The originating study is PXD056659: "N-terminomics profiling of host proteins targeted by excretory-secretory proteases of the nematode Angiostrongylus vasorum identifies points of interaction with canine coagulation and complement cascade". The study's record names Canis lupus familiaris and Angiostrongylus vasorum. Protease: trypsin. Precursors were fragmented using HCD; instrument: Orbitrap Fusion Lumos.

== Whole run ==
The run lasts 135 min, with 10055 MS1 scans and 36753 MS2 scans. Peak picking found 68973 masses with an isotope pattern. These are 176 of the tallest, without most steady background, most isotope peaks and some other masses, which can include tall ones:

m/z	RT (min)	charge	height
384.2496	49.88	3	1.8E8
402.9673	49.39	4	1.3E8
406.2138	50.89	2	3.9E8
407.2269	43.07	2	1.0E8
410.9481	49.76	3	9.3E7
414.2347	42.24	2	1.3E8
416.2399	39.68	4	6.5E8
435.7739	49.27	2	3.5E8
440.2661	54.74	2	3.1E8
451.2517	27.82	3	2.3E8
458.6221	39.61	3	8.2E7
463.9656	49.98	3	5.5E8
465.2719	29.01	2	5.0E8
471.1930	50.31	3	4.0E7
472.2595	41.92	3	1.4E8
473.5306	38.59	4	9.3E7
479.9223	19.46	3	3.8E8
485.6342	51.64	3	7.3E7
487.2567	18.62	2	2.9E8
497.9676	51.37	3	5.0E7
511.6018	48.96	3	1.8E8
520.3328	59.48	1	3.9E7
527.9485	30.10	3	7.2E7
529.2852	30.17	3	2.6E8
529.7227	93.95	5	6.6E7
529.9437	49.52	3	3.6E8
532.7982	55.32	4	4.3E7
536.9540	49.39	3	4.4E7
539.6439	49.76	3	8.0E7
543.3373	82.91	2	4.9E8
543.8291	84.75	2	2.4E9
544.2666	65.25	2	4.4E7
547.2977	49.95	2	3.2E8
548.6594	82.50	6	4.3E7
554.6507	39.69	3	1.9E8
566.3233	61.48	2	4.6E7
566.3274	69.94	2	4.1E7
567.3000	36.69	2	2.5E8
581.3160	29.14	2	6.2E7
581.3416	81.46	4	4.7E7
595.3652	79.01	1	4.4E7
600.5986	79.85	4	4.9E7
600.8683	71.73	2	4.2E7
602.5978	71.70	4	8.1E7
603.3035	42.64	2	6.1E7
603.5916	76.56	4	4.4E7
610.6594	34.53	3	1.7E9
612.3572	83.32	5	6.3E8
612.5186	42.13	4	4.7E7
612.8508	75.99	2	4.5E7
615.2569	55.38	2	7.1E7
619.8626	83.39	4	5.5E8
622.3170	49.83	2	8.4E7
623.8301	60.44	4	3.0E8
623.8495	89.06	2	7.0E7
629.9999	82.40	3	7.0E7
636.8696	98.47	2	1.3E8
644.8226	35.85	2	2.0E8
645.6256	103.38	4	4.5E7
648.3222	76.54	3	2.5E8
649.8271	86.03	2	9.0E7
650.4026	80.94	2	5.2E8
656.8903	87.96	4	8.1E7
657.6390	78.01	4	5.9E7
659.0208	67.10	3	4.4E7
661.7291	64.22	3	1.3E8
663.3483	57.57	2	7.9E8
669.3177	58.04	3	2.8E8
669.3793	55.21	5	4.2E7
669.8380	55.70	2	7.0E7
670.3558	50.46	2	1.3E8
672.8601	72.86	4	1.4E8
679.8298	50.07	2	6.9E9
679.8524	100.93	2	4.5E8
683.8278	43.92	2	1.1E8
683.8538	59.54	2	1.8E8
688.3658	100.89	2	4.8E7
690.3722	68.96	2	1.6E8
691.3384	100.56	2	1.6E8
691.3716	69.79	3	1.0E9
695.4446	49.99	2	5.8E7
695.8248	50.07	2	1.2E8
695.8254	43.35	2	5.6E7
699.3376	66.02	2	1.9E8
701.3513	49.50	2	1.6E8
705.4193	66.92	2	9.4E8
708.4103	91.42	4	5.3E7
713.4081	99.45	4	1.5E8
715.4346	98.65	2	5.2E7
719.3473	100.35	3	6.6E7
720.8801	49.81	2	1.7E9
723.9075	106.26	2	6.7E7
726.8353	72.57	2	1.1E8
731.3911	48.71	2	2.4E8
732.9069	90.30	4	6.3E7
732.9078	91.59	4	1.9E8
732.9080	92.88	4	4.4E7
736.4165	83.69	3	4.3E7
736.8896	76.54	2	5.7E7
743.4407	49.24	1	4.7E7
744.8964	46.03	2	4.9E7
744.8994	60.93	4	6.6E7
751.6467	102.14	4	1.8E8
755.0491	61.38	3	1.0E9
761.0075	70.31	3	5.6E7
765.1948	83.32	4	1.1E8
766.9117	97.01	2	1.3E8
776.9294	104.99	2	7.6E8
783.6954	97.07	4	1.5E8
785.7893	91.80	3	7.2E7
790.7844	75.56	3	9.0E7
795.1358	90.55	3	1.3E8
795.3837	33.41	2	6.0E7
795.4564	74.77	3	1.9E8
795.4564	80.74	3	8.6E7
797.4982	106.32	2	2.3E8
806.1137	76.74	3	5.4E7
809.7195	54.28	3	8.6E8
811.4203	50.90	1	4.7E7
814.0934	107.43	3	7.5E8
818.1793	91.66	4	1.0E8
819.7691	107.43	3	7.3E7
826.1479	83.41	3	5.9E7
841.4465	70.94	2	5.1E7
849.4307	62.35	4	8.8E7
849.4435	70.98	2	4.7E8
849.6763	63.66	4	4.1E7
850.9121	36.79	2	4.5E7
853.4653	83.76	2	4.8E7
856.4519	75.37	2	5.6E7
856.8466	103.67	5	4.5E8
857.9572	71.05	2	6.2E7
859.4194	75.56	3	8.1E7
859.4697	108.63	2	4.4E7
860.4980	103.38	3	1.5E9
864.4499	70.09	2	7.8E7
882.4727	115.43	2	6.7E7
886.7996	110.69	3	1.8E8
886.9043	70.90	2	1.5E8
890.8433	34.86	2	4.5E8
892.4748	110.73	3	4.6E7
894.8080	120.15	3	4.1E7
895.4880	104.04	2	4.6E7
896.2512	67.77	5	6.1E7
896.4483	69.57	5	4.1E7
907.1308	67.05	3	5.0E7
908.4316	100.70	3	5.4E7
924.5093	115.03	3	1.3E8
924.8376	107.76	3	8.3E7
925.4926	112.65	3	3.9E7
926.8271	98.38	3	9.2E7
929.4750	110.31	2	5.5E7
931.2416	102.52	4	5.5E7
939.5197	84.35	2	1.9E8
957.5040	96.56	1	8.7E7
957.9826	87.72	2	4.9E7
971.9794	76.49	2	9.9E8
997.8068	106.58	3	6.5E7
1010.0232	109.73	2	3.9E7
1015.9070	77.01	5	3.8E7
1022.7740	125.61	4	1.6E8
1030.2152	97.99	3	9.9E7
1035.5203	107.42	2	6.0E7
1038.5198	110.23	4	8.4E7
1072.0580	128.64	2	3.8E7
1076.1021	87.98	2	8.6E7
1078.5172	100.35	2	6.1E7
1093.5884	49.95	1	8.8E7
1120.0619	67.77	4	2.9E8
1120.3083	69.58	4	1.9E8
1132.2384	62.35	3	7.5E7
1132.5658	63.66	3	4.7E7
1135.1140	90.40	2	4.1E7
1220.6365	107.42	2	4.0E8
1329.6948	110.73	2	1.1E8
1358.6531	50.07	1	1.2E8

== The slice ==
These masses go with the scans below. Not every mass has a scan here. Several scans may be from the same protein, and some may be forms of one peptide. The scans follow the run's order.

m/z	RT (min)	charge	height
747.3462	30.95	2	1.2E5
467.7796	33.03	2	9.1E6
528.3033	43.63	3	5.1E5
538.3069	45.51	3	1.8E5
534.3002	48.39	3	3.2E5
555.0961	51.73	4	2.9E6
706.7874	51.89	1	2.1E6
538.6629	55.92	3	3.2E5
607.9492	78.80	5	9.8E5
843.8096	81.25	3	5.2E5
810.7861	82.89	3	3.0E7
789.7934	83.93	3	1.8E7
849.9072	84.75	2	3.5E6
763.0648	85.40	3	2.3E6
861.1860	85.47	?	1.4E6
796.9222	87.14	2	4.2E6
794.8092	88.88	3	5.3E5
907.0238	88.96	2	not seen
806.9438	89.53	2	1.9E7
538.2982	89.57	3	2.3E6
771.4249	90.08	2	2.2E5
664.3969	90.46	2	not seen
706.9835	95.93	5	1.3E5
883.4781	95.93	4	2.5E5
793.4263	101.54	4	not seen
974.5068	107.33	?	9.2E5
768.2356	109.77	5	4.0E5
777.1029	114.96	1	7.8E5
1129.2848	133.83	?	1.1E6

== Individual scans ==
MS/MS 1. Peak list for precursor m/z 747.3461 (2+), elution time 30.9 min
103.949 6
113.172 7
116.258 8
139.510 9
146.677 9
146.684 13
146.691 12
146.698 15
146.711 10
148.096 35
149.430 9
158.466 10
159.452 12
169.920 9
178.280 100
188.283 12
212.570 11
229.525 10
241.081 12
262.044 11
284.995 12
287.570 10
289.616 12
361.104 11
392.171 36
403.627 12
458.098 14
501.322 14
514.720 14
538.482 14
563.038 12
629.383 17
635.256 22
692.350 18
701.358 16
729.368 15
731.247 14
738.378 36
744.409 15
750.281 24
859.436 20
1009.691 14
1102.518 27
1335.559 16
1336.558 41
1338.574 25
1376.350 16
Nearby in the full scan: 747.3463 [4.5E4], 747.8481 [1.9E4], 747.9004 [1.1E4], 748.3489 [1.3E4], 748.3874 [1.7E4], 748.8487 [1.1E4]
Interpreted peaks: 392.171 y3 | 635.256 y5 | 750.281 y6 | 501.322 b3 | 629.383 b4 | 744.409 b5 | 859.436 b6 | 1102.518 b8
Possible sequences:
* [TMT6plex]-SALQDDQDC[Carbamidomethyl]GR	99%

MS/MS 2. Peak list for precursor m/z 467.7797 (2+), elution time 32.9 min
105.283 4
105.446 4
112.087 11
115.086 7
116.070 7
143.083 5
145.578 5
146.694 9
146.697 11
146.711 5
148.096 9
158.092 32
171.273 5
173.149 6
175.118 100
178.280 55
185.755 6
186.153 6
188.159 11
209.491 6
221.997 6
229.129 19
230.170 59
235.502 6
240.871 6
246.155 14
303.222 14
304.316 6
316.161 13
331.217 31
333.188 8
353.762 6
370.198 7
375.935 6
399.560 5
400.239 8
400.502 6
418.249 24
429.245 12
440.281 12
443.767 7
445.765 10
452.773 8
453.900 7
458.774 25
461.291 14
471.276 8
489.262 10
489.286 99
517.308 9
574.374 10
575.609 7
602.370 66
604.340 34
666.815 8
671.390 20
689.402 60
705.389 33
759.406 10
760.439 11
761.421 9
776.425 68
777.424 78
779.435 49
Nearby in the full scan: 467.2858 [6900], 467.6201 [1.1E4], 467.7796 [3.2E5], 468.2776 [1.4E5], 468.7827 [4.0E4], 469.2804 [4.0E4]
Interpreted peaks: 175.118 y1 | 246.155 y2 | 333.188 y3 | 517.308 y5 | 604.340 y6 | 331.217 b1 | 418.249 b2 | 489.286 b3 | 602.370 b4 | 689.402 b5 | 760.439 b6 | 158.092 y1-NH3 | 229.129 y2-NH3 | 316.161 y3-NH3 | 429.245 y4-NH3 | 400.239 b2-H2O | 471.276 b3-H2O | 671.390 b5-H2O | 303.222 a1 | 461.291 a3 | 574.374 a4 | 458.774 p-H2O^2+ | 112.087 imm. R-NH3 | 230.170 intact tag
Possible sequences:
* [TMT6plex]-TSALSAR	99%

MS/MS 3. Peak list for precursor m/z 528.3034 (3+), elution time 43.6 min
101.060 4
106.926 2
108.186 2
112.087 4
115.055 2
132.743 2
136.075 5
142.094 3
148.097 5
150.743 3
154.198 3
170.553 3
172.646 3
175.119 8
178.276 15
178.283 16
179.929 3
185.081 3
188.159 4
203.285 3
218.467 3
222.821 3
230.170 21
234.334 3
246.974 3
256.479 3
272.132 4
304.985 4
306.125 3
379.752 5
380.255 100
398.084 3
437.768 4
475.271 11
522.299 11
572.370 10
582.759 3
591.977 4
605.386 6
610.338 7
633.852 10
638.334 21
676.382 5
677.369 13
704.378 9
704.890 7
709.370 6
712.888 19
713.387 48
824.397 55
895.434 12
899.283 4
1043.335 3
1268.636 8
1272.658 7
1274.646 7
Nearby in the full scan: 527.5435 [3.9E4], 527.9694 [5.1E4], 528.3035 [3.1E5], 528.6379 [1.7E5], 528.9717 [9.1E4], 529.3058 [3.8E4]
Interpreted peaks: 175.119 y1 | 380.255 y5^2+ | 437.768 y6^2+ | 633.852 y10^2+ | 475.271 b3 | 638.334 b4 | 709.370 b5 | 824.397 b6 | 895.434 b7 | 676.382 b9^2+ | 704.890 b10^2+ | 572.370 y3-NH3 | 610.338 a4 | 522.299 p-H2O^3+ | 112.087 imm. R-NH3 | 136.075 imm. Y | 230.170 intact tag
Possible sequences:
* [TMT6plex]-STGYADAVK[TMT6plex]GR	99%

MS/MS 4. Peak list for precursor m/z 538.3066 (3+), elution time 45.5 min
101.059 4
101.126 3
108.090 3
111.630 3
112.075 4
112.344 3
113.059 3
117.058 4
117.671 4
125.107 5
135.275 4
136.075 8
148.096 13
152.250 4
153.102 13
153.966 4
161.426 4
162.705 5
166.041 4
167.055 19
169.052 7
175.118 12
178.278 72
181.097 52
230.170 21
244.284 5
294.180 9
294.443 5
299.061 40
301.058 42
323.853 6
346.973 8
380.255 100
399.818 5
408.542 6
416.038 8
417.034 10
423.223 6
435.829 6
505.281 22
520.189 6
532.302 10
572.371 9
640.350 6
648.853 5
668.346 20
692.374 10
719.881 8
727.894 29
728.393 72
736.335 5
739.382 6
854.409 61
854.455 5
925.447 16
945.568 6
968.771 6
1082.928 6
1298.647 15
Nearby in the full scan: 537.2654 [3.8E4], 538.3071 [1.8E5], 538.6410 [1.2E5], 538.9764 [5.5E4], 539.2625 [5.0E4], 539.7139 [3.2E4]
Interpreted peaks: 175.118 y1 | 380.255 y5^2+ | 945.568 y7 | 648.853 y10^2+ | 505.281 b3 | 668.346 b4 | 739.382 b5 | 854.409 b6 | 925.447 b7 | 572.371 y3-NH3 | 640.350 y10-NH3^2+ | 532.302 p-H2O^3+ | 136.075 imm. Y | 230.170 intact tag
Possible sequences:
* [TMT6plex]-STSYADAVK[TMT6plex]GR	99%

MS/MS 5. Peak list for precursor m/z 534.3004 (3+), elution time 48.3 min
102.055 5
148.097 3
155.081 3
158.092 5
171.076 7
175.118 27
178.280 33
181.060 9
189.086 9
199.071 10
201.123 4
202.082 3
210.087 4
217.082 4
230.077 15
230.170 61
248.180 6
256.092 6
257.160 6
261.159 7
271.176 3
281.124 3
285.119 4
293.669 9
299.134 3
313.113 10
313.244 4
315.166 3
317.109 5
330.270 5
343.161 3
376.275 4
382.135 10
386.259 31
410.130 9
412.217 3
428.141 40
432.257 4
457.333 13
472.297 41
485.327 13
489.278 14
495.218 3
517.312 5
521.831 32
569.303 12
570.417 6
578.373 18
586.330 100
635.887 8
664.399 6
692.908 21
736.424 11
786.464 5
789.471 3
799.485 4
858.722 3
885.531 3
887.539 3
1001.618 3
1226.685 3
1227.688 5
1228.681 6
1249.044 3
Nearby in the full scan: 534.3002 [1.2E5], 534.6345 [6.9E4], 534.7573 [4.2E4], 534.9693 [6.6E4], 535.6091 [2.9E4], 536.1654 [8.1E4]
Interpreted peaks: 175.118 y1 | 432.257 y4 | 489.278 y5 | 586.330 y6 | 293.669 y6^2+ | 472.297 y7^2+ | 521.831 y8^2+ | 578.373 y9^2+ | 635.887 y10^2+ | 664.399 y11^2+ | 692.908 y12^2+ | 736.424 y13^2+ | 217.082 b2 | 158.092 y1-NH3 | 271.176 y2-NH3 | 569.303 y6-NH3 | 199.071 b2-H2O | 256.092 b3-H2O | 313.113 b4-H2O | 428.141 b5-H2O | 102.055 a1 | 189.086 a2 | 155.081 internal-PG | 201.123 internal-SL | 202.082 internal-SGG | 230.077 internal-GGD | 299.134 internal-PGGS | 315.166 internal-GGSL | 317.109 internal-SGGD | 343.161 internal-GGDL | 412.217 internal-PGGSL | 457.333 internal-VK[TMT6plex] | 570.417 internal-LVK[TMT6plex] | 230.170 intact tag
Possible sequences:
* [Acetyl]-SSGGDLVK[TMT6plex]PGGSLR	99%

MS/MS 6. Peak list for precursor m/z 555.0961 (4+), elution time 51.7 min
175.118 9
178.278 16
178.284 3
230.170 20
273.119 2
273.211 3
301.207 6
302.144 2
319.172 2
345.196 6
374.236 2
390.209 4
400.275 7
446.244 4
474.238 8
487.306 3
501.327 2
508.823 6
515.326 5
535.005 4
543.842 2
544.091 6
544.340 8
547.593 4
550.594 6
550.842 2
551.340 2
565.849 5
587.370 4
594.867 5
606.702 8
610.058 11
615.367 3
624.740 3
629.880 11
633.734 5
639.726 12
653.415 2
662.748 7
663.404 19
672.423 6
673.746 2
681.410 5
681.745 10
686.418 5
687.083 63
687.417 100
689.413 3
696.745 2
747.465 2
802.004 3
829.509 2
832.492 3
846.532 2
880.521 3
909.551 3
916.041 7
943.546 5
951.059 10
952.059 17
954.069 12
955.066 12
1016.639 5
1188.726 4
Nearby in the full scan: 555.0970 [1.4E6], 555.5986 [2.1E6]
Interpreted peaks: 175.118 y1 | 319.172 y3 | 390.209 y4 | 747.465 y5 | 374.236 y5^2+ | 846.532 y6 | 1016.639 y8 | 508.823 y8^2+ | 544.340 y9^2+ | 1188.726 y10 | 594.867 y10^2+ | 802.004 y12^2+ | 535.005 y12^3+ | 909.551 y14^2+ | 606.702 y14^3+ | 639.726 y15^3+ | 301.207 b1 | 400.275 b2 | 487.306 b3 | 615.367 b4 | 515.326 b6^2+ | 565.849 b7^2+ | 629.880 b9^2+ | 686.418 b10^2+ | 610.058 b12^3+ | 633.734 b13^3+ | 662.748 b14^3+ | 302.144 y3-NH3 | 829.509 y6-NH3 | 273.211 a1 | 587.370 a4 | 550.594 p-H2O^4+ | 550.842 p-NH3^4+ | 273.119 internal-SQG | 230.170 intact tag
Possible sequences:
* [TMT6plex]-AVSQGK[TMT6plex]TAGLVK[TMT6plex]ASGR	99%

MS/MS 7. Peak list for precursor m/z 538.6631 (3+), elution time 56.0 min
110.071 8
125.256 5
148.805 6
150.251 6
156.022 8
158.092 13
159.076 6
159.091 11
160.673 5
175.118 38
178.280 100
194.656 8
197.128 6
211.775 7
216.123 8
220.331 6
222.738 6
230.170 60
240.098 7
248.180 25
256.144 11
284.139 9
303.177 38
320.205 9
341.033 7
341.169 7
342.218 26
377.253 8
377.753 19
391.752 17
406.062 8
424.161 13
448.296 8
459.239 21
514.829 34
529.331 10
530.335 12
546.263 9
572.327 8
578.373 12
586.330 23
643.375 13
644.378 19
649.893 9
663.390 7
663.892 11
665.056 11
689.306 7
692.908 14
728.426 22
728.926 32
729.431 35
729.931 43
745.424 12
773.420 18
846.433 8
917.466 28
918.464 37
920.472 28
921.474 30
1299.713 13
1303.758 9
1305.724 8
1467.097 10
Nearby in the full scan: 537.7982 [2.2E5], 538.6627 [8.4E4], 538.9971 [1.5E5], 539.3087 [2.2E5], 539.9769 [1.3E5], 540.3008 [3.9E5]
Against scan 5, the neutral mass is about 13.09 Da heavier. Shared peaks include scan 5's y1, y6 and y9^2+.
Interpreted peaks: 175.118 y1 | 586.330 y6 | 578.373 y9^2+ | 459.239 b3 | 572.327 b4 | 514.829 b6^2+ | 663.892 b10^2+ | 158.092 y1-NH3 | 230.170 intact tag
Possible sequences:
* [TMT6plex]-GGDLVK[TMT6plex]PGGSLR	60%
* [TMT6plex]-GGDLVK[TMT6plex]PGGSIR	10%
The sequence fits with Ile and with Leu.

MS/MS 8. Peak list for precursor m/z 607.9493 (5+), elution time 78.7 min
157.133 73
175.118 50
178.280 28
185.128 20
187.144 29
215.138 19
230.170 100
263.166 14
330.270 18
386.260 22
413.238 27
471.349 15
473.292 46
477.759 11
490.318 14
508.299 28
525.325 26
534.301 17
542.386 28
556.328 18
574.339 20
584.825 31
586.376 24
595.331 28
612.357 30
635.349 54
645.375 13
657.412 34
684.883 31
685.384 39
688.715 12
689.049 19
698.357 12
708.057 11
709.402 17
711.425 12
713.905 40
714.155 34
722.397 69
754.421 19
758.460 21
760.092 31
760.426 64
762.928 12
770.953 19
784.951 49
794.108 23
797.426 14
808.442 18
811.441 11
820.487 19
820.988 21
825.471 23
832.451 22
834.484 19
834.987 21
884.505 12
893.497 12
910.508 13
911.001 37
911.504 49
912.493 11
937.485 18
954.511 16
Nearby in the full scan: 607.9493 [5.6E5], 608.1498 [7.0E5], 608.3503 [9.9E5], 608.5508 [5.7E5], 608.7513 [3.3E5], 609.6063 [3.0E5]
Interpreted peaks: -
Possible sequences: unassigned

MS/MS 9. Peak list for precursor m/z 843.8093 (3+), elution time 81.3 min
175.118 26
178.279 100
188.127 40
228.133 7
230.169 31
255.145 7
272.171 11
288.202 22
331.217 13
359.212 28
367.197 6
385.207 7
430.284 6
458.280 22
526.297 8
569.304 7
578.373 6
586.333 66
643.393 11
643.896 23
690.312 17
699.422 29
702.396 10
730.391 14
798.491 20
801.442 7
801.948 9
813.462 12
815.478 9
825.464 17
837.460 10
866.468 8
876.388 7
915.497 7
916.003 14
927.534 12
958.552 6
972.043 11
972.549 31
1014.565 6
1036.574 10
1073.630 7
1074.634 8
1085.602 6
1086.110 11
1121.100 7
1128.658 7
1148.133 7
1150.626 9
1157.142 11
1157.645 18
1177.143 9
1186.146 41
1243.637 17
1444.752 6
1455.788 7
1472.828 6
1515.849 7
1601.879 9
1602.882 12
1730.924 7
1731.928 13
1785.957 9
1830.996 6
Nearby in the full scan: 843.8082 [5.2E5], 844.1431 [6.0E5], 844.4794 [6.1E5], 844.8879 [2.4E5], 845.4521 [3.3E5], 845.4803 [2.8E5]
Interpreted peaks: 288.202 y2 | 699.422 y7 | 578.373 y9^2+ | 972.549 y17^2+ | 1036.574 y18^2+ | 1086.110 y19^2+ | 359.212 b1 | 458.280 b2 | 586.333 b3 | 1830.996 b13 | 916.003 b13^2+ | 331.217 a1 | 430.284 a2 | 385.207 internal-GDLV | 230.169 intact tag
Possible sequences:
* [TMT6plex]-EVQMVESGGDLVK[TMT6plex]PGGSLRL	70%

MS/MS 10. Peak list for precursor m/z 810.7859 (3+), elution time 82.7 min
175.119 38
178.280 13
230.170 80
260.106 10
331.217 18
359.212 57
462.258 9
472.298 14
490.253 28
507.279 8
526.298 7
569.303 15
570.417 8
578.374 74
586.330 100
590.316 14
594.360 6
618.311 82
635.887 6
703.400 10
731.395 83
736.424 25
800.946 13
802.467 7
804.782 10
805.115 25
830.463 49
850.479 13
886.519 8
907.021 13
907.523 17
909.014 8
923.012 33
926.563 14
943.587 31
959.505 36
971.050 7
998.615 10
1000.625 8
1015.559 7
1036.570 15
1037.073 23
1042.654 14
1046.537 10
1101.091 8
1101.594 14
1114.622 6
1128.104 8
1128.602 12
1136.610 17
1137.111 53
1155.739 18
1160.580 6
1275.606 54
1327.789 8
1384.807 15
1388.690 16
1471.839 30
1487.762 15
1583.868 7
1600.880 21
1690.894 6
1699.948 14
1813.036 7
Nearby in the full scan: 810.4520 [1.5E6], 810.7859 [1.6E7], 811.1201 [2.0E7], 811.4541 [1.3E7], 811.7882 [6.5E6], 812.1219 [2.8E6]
Interpreted peaks: -
Possible sequences: no confident match

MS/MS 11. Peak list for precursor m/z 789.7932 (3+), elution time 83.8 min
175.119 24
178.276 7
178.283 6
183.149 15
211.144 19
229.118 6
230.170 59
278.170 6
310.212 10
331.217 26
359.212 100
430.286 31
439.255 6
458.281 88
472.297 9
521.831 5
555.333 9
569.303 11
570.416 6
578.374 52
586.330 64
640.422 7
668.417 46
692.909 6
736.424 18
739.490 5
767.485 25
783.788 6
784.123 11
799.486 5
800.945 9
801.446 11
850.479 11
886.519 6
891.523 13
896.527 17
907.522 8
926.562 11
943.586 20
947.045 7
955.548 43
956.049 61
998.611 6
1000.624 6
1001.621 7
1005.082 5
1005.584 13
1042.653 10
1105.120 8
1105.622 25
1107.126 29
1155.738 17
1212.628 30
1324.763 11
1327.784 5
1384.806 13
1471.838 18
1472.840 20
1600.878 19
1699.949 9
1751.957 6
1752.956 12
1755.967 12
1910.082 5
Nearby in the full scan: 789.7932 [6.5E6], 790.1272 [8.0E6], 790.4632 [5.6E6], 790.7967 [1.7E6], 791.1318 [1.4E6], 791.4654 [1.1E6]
Interpreted peaks: 175.119 y1 | 586.330 y6 | 943.586 y7 | 472.297 y7^2+ | 1042.653 y8 | 521.831 y8^2+ | 1155.738 y9 | 578.374 y9^2+ | 1327.784 y11 | 1384.806 y12 | 692.909 y12^2+ | 1471.838 y13 | 736.424 y13^2+ | 1600.878 y14 | 800.945 y14^2+ | 1699.949 y15 | 850.479 y15^2+ | 1910.082 y17 | 955.548 y17^2+ | 1005.082 y18^2+ | 359.212 b1 | 458.281 b2 | 555.333 b3 | 668.417 b4 | 767.485 b5 | 896.527 b6 | 1212.628 b10 | 891.523 b13^2+ | 569.303 y6-NH3 | 926.562 y7-NH3 | 331.217 a1 | 430.286 a2 | 640.422 a4 | 739.490 a5 | 783.788 p-H2O^3+ | 784.123 p-NH3^3+ | 183.149 internal-PL-CO | 211.144 internal-PL | 229.118 internal-VE | 310.212 internal-VPL | 439.255 internal-PLVE | 570.416 internal-LVK[TMT6plex] | 230.170 intact tag | 801.446 y14^2+ iso1 | 956.049 y17^2+ iso1 | 1472.840 y13 iso1
Possible sequences:
* [TMT6plex]-EVPLVESGGDLVK[TMT6plex]PGGSLR	75%

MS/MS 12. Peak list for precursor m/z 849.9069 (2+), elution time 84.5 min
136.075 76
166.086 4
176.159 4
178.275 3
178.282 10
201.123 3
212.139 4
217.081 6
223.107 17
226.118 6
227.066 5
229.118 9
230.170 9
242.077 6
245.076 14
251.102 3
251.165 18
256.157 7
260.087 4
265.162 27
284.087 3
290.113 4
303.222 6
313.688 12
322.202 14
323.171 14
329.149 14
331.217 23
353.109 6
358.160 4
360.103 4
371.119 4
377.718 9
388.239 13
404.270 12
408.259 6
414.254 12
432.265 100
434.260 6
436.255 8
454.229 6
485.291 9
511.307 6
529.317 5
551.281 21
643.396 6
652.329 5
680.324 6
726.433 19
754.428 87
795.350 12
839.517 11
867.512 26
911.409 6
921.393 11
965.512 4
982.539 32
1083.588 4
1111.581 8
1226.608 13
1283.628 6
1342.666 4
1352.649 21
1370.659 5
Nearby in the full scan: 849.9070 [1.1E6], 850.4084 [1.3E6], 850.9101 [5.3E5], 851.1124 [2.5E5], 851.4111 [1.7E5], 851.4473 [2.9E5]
Interpreted peaks: 166.086 y1 | 329.149 y2 | 331.217 b1 | 432.265 b2 | 529.317 b3 | 754.428 b5 | 867.512 b6 | 982.539 b7 | 1111.581 b8 | 1226.608 b9 | 1283.628 b10 | 1370.659 b11 | 414.254 b2-H2O | 511.307 b3-H2O | 965.512 b7-NH3 | 1352.649 b11-H2O | 303.222 a1 | 404.270 a2 | 726.433 a5 | 839.517 a6 | 1083.588 a8 | 1342.666 a11 | 201.123 internal-LD-CO | 217.081 internal-DE-CO | 223.107 internal-SY-CO | 226.118 internal-PQ | 227.066 internal-DE-H2O | 229.118 internal-LD | 242.077 internal-DGS-H2O | 245.076 internal-DE | 251.102 internal-SY | 260.087 internal-DGS | 323.171 internal-PPQ | 358.160 internal-LDE | 360.103 internal-DED | 436.255 internal-PPQL | 454.229 internal-PQLD | 551.281 internal-PPQLD | 680.324 internal-PPQLDE | 136.075 imm. Y | 230.170 intact tag
Possible sequences:
* [TMT6plex]-TTPPQLDEDGSYF	99%

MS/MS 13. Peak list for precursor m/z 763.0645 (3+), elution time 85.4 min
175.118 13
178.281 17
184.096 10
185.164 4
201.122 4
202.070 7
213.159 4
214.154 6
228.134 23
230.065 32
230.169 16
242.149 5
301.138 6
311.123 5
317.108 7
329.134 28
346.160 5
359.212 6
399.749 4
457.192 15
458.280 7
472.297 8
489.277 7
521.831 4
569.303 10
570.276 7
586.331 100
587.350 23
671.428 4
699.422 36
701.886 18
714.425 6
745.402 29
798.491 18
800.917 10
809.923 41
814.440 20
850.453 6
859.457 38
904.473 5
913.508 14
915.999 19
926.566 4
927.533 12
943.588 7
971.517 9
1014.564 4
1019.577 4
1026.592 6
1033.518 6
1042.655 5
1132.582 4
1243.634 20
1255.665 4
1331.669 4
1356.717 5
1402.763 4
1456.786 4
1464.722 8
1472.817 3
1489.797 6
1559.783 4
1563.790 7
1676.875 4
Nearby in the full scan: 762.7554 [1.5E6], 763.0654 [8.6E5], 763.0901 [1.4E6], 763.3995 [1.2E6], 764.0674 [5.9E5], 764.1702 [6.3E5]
Interpreted peaks: 175.118 y1 | 489.277 y5 | 814.440 y7 | 913.508 y8 | 1026.592 y9 | 1255.665 y12 | 359.212 b1 | 458.280 b2 | 317.108 internal-SGGD | 230.169 intact tag
Possible sequences:
* [TMT6plex]-EVQMVESGGDLVK[Succinyl]PGGSLR	75%

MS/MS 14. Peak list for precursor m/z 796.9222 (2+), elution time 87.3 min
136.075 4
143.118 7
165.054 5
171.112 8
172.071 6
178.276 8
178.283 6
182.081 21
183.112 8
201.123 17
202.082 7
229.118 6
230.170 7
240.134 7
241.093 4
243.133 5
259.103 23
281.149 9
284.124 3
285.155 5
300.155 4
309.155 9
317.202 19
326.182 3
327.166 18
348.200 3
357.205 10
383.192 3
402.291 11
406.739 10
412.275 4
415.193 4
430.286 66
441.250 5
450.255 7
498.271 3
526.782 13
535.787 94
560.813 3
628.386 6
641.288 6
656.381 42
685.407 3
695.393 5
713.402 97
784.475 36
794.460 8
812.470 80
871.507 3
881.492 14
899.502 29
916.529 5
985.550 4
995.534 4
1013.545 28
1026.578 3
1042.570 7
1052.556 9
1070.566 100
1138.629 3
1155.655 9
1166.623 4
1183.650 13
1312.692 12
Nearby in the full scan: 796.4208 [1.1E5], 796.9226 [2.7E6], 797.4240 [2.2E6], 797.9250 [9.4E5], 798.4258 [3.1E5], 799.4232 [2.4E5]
Interpreted peaks: 182.081 y1 | 281.149 y2 | 317.202 b1 | 430.286 b2 | 656.381 b4 | 713.402 b5 | 812.470 b6 | 899.502 b7 | 1013.545 b8 | 1070.566 b9 | 1183.650 b10 | 1312.692 b11 | 412.275 b2-H2O | 695.393 b5-H2O | 794.460 b6-H2O | 881.492 b7-H2O | 995.534 b8-H2O | 1052.556 b9-H2O | 1166.623 b10-NH3 | 402.291 a2 | 628.386 a4 | 685.407 a5 | 784.475 a6 | 871.507 a7 | 985.550 a8 | 1042.570 a9 | 1155.655 a10 | 143.118 internal-GI-CO | 171.112 internal-GI | 172.071 internal-NG | 201.123 internal-EV-CO | 202.082 internal-SN | 229.118 internal-EV | 241.093 internal-SNG-H2O | 243.133 internal-IE | 259.103 internal-SNG | 284.124 internal-PEG | 285.155 internal-NGI | 300.155 internal-GIE | 383.192 internal-PEGV | 136.075 imm. Y | 230.170 intact tag
Possible sequences:
* [TMT6plex]-SLPEGVSNGIEVY	99%

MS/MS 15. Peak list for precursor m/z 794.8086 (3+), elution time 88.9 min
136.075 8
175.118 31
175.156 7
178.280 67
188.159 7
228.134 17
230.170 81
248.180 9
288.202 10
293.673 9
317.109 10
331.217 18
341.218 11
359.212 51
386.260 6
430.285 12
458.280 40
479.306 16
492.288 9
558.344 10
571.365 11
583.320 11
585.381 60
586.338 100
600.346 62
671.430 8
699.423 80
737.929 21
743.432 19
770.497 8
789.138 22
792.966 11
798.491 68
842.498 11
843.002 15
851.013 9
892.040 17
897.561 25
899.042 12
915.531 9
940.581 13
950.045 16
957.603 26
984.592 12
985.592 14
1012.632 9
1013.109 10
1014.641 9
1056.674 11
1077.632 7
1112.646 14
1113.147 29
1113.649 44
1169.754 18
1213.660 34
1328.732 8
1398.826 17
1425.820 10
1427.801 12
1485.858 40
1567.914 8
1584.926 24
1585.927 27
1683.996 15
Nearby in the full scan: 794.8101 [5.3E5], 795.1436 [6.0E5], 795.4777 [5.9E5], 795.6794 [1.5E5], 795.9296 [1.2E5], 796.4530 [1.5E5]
Interpreted peaks: 175.118 y1 | 288.202 y2 | 600.346 y6 | 957.603 y7 | 479.306 y7^2+ | 1056.674 y8 | 1169.754 y9 | 585.381 y9^2+ | 1398.826 y12 | 1485.858 y13 | 743.432 y13^2+ | 1584.926 y14 | 792.966 y14^2+ | 1683.996 y15 | 842.498 y15^2+ | 899.042 y16^2+ | 359.212 b1 | 458.280 b2 | 586.338 b3 | 699.423 b4 | 798.491 b5 | 897.561 b6 | 984.592 b7 | 1213.660 b10 | 1425.820 b12 | 892.040 b13^2+ | 583.320 y6-NH3 | 331.217 a1 | 430.285 a2 | 558.344 a3 | 671.430 a4 | 770.497 a5 | 789.138 p-NH3^3+ | 228.134 internal-VQ | 317.109 internal-SGGD | 341.218 internal-VQL | 230.170 intact tag | 843.002 y15^2+ iso1 | 985.592 b7 iso1 | 1585.927 y14 iso1
Possible sequences:
* [TMT6plex]-EVQLVVSGGDLVK[TMT6plex]PAGSLR	75%

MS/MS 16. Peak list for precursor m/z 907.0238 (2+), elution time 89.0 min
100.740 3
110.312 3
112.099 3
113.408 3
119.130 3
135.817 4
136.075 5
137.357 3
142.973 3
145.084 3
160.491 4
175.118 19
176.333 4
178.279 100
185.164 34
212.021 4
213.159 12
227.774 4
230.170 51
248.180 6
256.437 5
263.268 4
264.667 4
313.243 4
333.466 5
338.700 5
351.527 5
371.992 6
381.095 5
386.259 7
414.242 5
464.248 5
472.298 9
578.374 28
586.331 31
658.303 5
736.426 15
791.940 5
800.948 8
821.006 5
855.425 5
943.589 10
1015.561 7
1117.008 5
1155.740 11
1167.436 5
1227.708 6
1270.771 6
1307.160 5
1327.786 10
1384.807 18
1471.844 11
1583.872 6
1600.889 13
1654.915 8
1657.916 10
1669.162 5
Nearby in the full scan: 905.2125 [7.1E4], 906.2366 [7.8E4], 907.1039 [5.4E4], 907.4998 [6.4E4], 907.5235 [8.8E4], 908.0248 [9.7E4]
Interpreted peaks: 175.118 y1 | 586.331 y6 | 943.589 y7 | 1155.740 y9 | 578.374 y9^2+ | 1270.771 y10 | 1327.786 y11 | 1384.807 y12 | 1471.844 y13 | 736.426 y13^2+ | 1600.889 y14 | 800.948 y14^2+ | 213.159 b2 | 658.303 b7 | 1227.708 b10 | 414.242 y4-H2O | 1583.872 y14-NH3 | 791.940 y14-H2O^2+ | 185.164 a2 | 230.170 intact tag
Possible sequences:
* LVESGGDLVK[TMT6plex]PGGSLR	80%
* LVESGGDLVK[TMT6plex]PGGSIR	15%
The sequence fits with Ile and with Leu.

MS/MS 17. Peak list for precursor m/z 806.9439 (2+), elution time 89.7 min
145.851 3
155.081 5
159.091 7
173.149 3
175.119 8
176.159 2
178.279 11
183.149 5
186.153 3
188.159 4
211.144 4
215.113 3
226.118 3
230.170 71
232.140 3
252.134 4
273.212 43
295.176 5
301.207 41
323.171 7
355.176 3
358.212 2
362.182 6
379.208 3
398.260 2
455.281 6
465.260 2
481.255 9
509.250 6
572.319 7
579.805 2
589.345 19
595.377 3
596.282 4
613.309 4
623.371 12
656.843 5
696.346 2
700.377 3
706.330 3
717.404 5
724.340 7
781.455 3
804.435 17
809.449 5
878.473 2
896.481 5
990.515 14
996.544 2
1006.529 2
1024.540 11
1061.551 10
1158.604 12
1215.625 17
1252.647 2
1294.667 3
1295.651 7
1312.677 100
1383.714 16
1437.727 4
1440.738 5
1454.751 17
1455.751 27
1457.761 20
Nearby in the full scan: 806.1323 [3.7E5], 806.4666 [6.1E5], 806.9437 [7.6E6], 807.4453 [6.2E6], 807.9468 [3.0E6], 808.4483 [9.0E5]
Interpreted peaks: 175.119 y1 | 232.140 y2 | 379.208 y3 | 589.345 y5 | 717.404 y6 | 804.435 y7 | 990.515 y8 | 1061.551 y9 | 1158.604 y10 | 579.805 y10^2+ | 1215.625 y11 | 1312.677 y12 | 656.843 y12^2+ | 301.207 b1 | 398.260 b2 | 455.281 b3 | 623.371 b5 | 809.449 b6 | 896.481 b7 | 1024.540 b8 | 215.113 y2-NH3 | 362.182 y3-NH3 | 572.319 y5-NH3 | 700.377 y6-NH3 | 1294.667 y12-H2O | 1295.651 y12-NH3 | 878.473 b7-H2O | 1006.529 b8-H2O | 273.212 a1 | 595.377 a5 | 781.455 a6 | 996.544 a8 | 155.081 internal-PG | 183.149 internal-PL-CO | 211.144 internal-PL | 226.118 internal-QP | 252.134 internal-PGP | 323.171 internal-PGPA | 355.176 internal-PAW | 358.212 internal-PLF | 509.250 internal-PGPAW | 596.282 internal-PGPAWS | 159.091 imm. W | 230.170 intact tag
Possible sequences:
* [TMT6plex]-APGPAWSQPLFGR	99%

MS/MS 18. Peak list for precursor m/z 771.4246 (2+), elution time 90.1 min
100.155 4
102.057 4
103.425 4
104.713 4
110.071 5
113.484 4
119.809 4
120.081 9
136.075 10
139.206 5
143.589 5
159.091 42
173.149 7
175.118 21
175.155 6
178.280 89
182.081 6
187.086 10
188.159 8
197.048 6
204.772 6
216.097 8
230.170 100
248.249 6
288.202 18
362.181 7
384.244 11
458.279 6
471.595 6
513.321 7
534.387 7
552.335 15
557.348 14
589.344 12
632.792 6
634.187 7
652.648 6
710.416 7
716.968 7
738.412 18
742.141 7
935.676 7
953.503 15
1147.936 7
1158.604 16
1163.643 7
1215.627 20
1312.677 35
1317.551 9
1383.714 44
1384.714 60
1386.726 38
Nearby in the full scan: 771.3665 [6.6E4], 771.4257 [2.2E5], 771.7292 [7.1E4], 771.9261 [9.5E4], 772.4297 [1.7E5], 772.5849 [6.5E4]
Compared with scan 17, this peptide measures about 71.04 Da lighter. Recurring here: that scan's y1, y5, y10 and y11. Moved by the same mass: scan 17's b3 to 384.244 (b2 here), b5 to 552.335 (b4 here), b6 to 738.412 (b5 here), b8 to 953.503 (b7 here).
Interpreted peaks: 175.118 y1 | 589.344 y5 | 1158.604 y10 | 1215.627 y11 | 384.244 b2 | 552.335 b4 | 738.412 b5 | 953.503 b7 | 1163.643 b9 | 362.181 y3-NH3 | 710.416 a5 | 120.081 imm. F | 159.091 imm. W | 230.170 intact tag
Possible sequences:
* [TMT6plex]-PGPAWSQPLFGR	99%

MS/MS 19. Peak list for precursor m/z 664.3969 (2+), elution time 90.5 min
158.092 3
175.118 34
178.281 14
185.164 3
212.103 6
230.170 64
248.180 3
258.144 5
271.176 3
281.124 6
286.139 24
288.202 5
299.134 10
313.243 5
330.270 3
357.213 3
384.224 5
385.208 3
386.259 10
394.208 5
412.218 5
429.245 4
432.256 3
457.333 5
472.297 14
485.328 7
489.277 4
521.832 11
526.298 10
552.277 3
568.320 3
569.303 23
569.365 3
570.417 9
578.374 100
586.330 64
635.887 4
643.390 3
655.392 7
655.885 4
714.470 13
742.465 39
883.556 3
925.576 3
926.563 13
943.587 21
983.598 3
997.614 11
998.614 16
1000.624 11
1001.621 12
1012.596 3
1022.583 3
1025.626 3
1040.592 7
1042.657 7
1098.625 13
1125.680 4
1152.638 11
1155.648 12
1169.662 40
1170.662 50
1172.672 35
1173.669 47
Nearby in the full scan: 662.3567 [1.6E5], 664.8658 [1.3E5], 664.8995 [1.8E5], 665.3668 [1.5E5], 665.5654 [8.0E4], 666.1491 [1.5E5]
Against scan 5, this peptide measures about 273.10 Da lighter. Recurring here: that scan's y1, y4, y5, y6, y7^2+, y8^2+, y9^2+ and y10^2+.
Interpreted peaks: 175.118 y1 | 288.202 y2 | 432.256 y4 | 489.277 y5 | 586.330 y6 | 943.587 y7 | 472.297 y7^2+ | 1042.657 y8 | 521.832 y8^2+ | 578.374 y9^2+ | 635.887 y10^2+ | 286.139 b3 | 385.208 b4 | 742.465 b5 | 1040.592 b9 | 158.092 y1-NH3 | 271.176 y2-NH3 | 568.320 y6-H2O | 569.303 y6-NH3 | 925.576 y7-H2O | 926.563 y7-NH3 | 1025.626 y8-NH3 | 569.365 y9-H2O^2+ | 1022.583 b9-H2O | 258.144 a3 | 357.213 a4 | 714.470 a5 | 1012.596 a9 | 655.392 p-H2O^2+ | 655.885 p-NH3^2+ | 212.103 internal-PGG | 299.134 internal-PGGS | 412.218 internal-PGGSL | 457.333 internal-VK[TMT6plex] | 570.417 internal-LVK[TMT6plex] | 230.170 intact tag
Possible sequences:
* GDLVK[TMT6plex]PGGSLR	80%
* GDLVK[TMT6plex]PGGSIR	15%
The sequence fits with Ile and with Leu.

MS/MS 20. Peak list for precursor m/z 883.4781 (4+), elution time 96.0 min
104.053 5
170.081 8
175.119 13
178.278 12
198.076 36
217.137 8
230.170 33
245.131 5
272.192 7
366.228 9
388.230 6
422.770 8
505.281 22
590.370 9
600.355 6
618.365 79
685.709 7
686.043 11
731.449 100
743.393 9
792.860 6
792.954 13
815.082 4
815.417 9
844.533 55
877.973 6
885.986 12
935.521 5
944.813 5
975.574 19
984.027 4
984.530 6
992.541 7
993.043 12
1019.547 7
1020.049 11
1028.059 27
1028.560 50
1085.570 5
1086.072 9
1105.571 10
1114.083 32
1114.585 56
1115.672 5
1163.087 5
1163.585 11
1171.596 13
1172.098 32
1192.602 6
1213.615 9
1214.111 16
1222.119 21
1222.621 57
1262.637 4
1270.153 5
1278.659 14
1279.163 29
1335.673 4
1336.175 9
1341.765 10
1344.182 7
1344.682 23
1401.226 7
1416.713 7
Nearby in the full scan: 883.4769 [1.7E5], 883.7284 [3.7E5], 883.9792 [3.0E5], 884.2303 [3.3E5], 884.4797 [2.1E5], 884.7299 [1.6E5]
Interpreted peaks: 175.119 y1 | 388.230 y3 | 1115.672 y7 | 1341.765 y9 | 792.954 y11^2+ | 885.986 y13^2+ | 935.521 y14^2+ | 992.541 y15^2+ | 1028.059 y16^2+ | 685.709 y16^3+ | 1085.570 y17^2+ | 1114.083 y18^2+ | 1171.596 y19^2+ | 1222.119 y20^2+ | 815.082 y20^3+ | 1278.659 y21^2+ | 1344.182 y22^2+ | 505.281 b3 | 618.365 b4 | 731.449 b5 | 844.533 b6 | 975.574 b7 | 984.027 y15-NH3^2+ | 1019.547 y16-NH3^2+ | 1105.571 y18-NH3^2+ | 1163.087 y19-NH3^2+ | 1213.615 y20-NH3^2+ | 1270.153 y21-NH3^2+ | 1335.673 y22-NH3^2+ | 600.355 b4-H2O | 590.370 a4 | 217.137 internal-IM-CO | 245.131 internal-IM | 104.053 imm. M | 230.170 intact tag | 686.043 y16^3+ iso1 | 815.417 y20^3+ iso1 | 984.530 y15-NH3^2+ iso1 | 993.043 y15^2+ iso1 | 1020.049 y16-NH3^2+ iso1 | 1028.560 y16^2+ iso1 | 1086.072 y17^2+ iso1 | 1114.585 y18^2+ iso1 | 1163.585 y19-NH3^2+ iso1 | 1172.098 y19^2+ iso1 | 1214.111 y20-NH3^2+ iso1 | 1222.621 y20^2+ iso1 | 1279.163 y21^2+ iso1 | 1336.175 y22-NH3^2+ iso1
Possible sequences:
* [TMT6plex]-STSIIIMLTDGDANVGESRPEK[TMT6plex]IQENVR	99%

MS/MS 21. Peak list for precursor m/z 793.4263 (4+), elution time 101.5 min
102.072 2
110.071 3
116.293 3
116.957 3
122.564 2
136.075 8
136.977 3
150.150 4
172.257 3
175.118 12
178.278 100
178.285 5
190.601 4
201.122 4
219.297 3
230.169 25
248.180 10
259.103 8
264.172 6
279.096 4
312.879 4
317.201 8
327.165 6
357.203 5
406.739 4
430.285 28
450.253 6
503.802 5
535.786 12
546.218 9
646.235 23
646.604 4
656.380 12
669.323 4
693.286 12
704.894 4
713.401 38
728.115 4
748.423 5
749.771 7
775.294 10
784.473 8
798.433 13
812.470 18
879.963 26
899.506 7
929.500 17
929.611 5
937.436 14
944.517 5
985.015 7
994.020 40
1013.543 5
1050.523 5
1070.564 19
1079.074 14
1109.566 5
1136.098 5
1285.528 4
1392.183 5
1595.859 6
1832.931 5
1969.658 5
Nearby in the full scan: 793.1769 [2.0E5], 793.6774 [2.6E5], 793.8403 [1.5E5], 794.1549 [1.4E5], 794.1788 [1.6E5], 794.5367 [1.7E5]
Interpreted peaks: 175.118 y1 | 937.436 y7 | 1050.523 y8 | 1595.859 y11 | 798.433 y11^2+ | 879.963 y12^2+ | 929.500 y13^2+ | 994.020 y14^2+ | 1079.074 y16^2+ | 1136.098 y17^2+ | 317.201 b1 | 430.285 b2 | 656.380 b4 | 713.401 b5 | 812.470 b6 | 899.506 b7 | 1013.543 b8 | 1070.564 b9 | 985.015 y14-H2O^2+ | 784.473 a6 | 201.122 internal-IS | 259.103 internal-SNG | 136.075 imm. Y | 230.169 intact tag
Possible sequences:
* [TMT6plex]-SLPEGVSNGIEVYSTK[TMT6plex]ISC[Carbamidomethyl]K[Succinyl]VTSR isolated at M+1	90%

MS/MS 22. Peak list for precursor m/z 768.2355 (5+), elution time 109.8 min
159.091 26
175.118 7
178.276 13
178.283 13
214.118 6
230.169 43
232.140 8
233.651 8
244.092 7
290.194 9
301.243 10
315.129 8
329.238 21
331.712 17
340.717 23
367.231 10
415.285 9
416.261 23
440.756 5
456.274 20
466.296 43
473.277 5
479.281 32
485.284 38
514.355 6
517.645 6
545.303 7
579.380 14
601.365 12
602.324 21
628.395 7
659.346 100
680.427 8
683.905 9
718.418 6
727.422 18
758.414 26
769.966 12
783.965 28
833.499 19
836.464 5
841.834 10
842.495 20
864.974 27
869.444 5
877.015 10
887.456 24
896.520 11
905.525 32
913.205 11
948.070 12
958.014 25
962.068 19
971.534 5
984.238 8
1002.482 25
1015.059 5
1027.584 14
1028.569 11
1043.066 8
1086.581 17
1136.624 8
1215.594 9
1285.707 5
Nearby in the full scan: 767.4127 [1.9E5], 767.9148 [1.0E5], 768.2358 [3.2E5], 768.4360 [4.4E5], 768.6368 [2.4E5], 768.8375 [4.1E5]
Interpreted peaks: 175.118 y1 | 232.140 y2 | 416.261 y4 | 545.303 y5 | 602.324 y6 | 659.346 y7 | 758.414 y8 | 887.456 y9 | 1002.482 y10 | 1215.594 y12 | 836.464 y14^2+ | 864.974 y15^2+ | 958.014 y16^2+ | 1043.066 y18^2+ | 1086.581 y19^2+ | 329.238 b1 | 466.296 b2 | 233.651 b2^2+ | 579.380 b3 | 290.194 b3^2+ | 680.427 b4 | 340.717 b4^2+ | 440.756 b6^2+ | 683.905 b8^2+ | 456.274 b8^3+ | 727.422 b9^2+ | 485.284 b9^3+ | 783.965 b10^2+ | 833.499 b11^2+ | 877.015 b12^2+ | 905.525 b13^2+ | 962.068 b14^2+ | 841.834 b17^3+ | 984.238 b21^3+ | 869.444 y9-H2O | 331.712 b4-H2O^2+ | 367.231 b5-H2O^2+ | 718.418 b9-H2O^2+ | 896.520 b13-H2O^2+ | 301.243 a1 | 214.118 internal-VN | 244.092 internal-GGE | 315.129 internal-GGEA | 415.285 internal-GK[TMT6plex] | 514.355 internal-GK[TMT6plex]V | 601.365 internal-WGK[TMT6plex] | 628.395 internal-GK[TMT6plex]VN | 159.091 imm. W | 230.169 intact tag
Possible sequences:
* [TMT6plex]-VHLTAEEK[TMT6plex]SLVSGLWGK[TMT6plex]VNVDEVGGEALGR	99%

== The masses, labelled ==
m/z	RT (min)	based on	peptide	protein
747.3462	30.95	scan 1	[TMT6plex]-SALQDDQDC[Carbamidomethyl]GR	Sortilin (A0A8C0YZK8)
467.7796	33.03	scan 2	[TMT6plex]-TSALSAR	Vitamin D-binding protein (A0A8P0TJY2)
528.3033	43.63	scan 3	[TMT6plex]-STGYADAVK[TMT6plex]GR	a variant or close relative of Ig-like domain-containing protein (A0A8C0Q6U1)
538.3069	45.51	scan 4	[TMT6plex]-STSYADAVK[TMT6plex]GR	Ig-like domain-containing protein (A0A8C0Q6U1)
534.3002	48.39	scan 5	[Acetyl]-SSGGDLVK[TMT6plex]PGGSLR	a variant or close relative of Ig-like domain-containing protein (A0A8C0Q6U1)
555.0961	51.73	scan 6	[TMT6plex]-AVSQGK[TMT6plex]TAGLVK[TMT6plex]ASGR	ITIH3
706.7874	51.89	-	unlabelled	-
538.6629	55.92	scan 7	[TMT6plex]-GGDLVK[TMT6plex]PGGSLR (uncertain)	Ig-like domain-containing protein (A0A8C0Q6U1), if the peptide is right
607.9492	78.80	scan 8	unlabelled	-
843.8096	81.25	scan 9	[TMT6plex]-EVQMVESGGDLVK[TMT6plex]PGGSLRL (uncertain)	a variant or close relative of Ig-like domain-containing protein (A0A8C0Q6U1), if the peptide is right
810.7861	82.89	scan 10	unlabelled	-
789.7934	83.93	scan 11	[TMT6plex]-EVPLVESGGDLVK[TMT6plex]PGGSLR (uncertain)	-
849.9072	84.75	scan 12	[TMT6plex]-TTPPQLDEDGSYF	Ig-like domain-containing protein (A0A8C0Q6U1)
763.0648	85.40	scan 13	[TMT6plex]-EVQMVESGGDLVK[Succinyl]PGGSLR (uncertain)	a variant or close relative of Ig-like domain-containing protein (A0A8C0Q6U1), if the peptide is right
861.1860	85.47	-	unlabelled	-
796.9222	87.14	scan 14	[TMT6plex]-SLPEGVSNGIEVY	ITIH3
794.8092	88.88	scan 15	[TMT6plex]-EVQLVVSGGDLVK[TMT6plex]PAGSLR (uncertain)	-
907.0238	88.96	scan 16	LVESGGDLVK[TMT6plex]PGGSLR (I or L uncertain)	Ig-like domain-containing protein (A0A8C0Q6U1)
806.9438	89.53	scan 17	[TMT6plex]-APGPAWSQPLFGR	MASP2
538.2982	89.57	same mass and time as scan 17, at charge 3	[TMT6plex]-APGPAWSQPLFGR	MASP2
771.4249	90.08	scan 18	[TMT6plex]-PGPAWSQPLFGR	MASP2
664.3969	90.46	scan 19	GDLVK[TMT6plex]PGGSLR (I or L uncertain)	Ig-like domain-containing protein (A0A8C0Q6U1)
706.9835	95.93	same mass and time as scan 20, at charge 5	[TMT6plex]-STSIIIMLTDGDANVGESRPEK[TMT6plex]IQENVR	ITIH3
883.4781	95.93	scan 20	[TMT6plex]-STSIIIMLTDGDANVGESRPEK[TMT6plex]IQENVR	ITIH3
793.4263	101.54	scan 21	[TMT6plex]-SLPEGVSNGIEVYSTK[TMT6plex]ISC[Carbamidomethyl]K[Succinyl]VTSR isolated at M+1	ITIH3
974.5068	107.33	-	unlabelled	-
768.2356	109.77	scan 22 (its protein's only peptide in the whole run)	[TMT6plex]-VHLTAEEK[TMT6plex]SLVSGLWGK[TMT6plex]VNVDEVGGEALGR	HBB (or a close relative) (rests on one peptide)
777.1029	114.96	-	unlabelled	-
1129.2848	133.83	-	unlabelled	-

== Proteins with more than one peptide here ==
- Scans 3, 4, 5, 12, 16 and 19: 6 peptides of Ig-like domain-containing protein (A0A8C0Q6U1, Canis lupus) or of its close relatives. Scans 7, 9 and 13 may belong here too.
- Scans 6, 14, 20 and 21: 4 peptides of Inter-alpha-trypsin inhibitor heavy chain H3 (ITIH3, A0A8P0SJ97, Canis lupus). These scans cover residues 34-57, 118-133 and 386-413 of its 891 residues.
- Scans 17 and 18: 2 peptides of Complement C1s subcomponent (MASP2, A0A8C0RNY0, Canis lupus). These scans cover residues 17-29 of its 686 residues.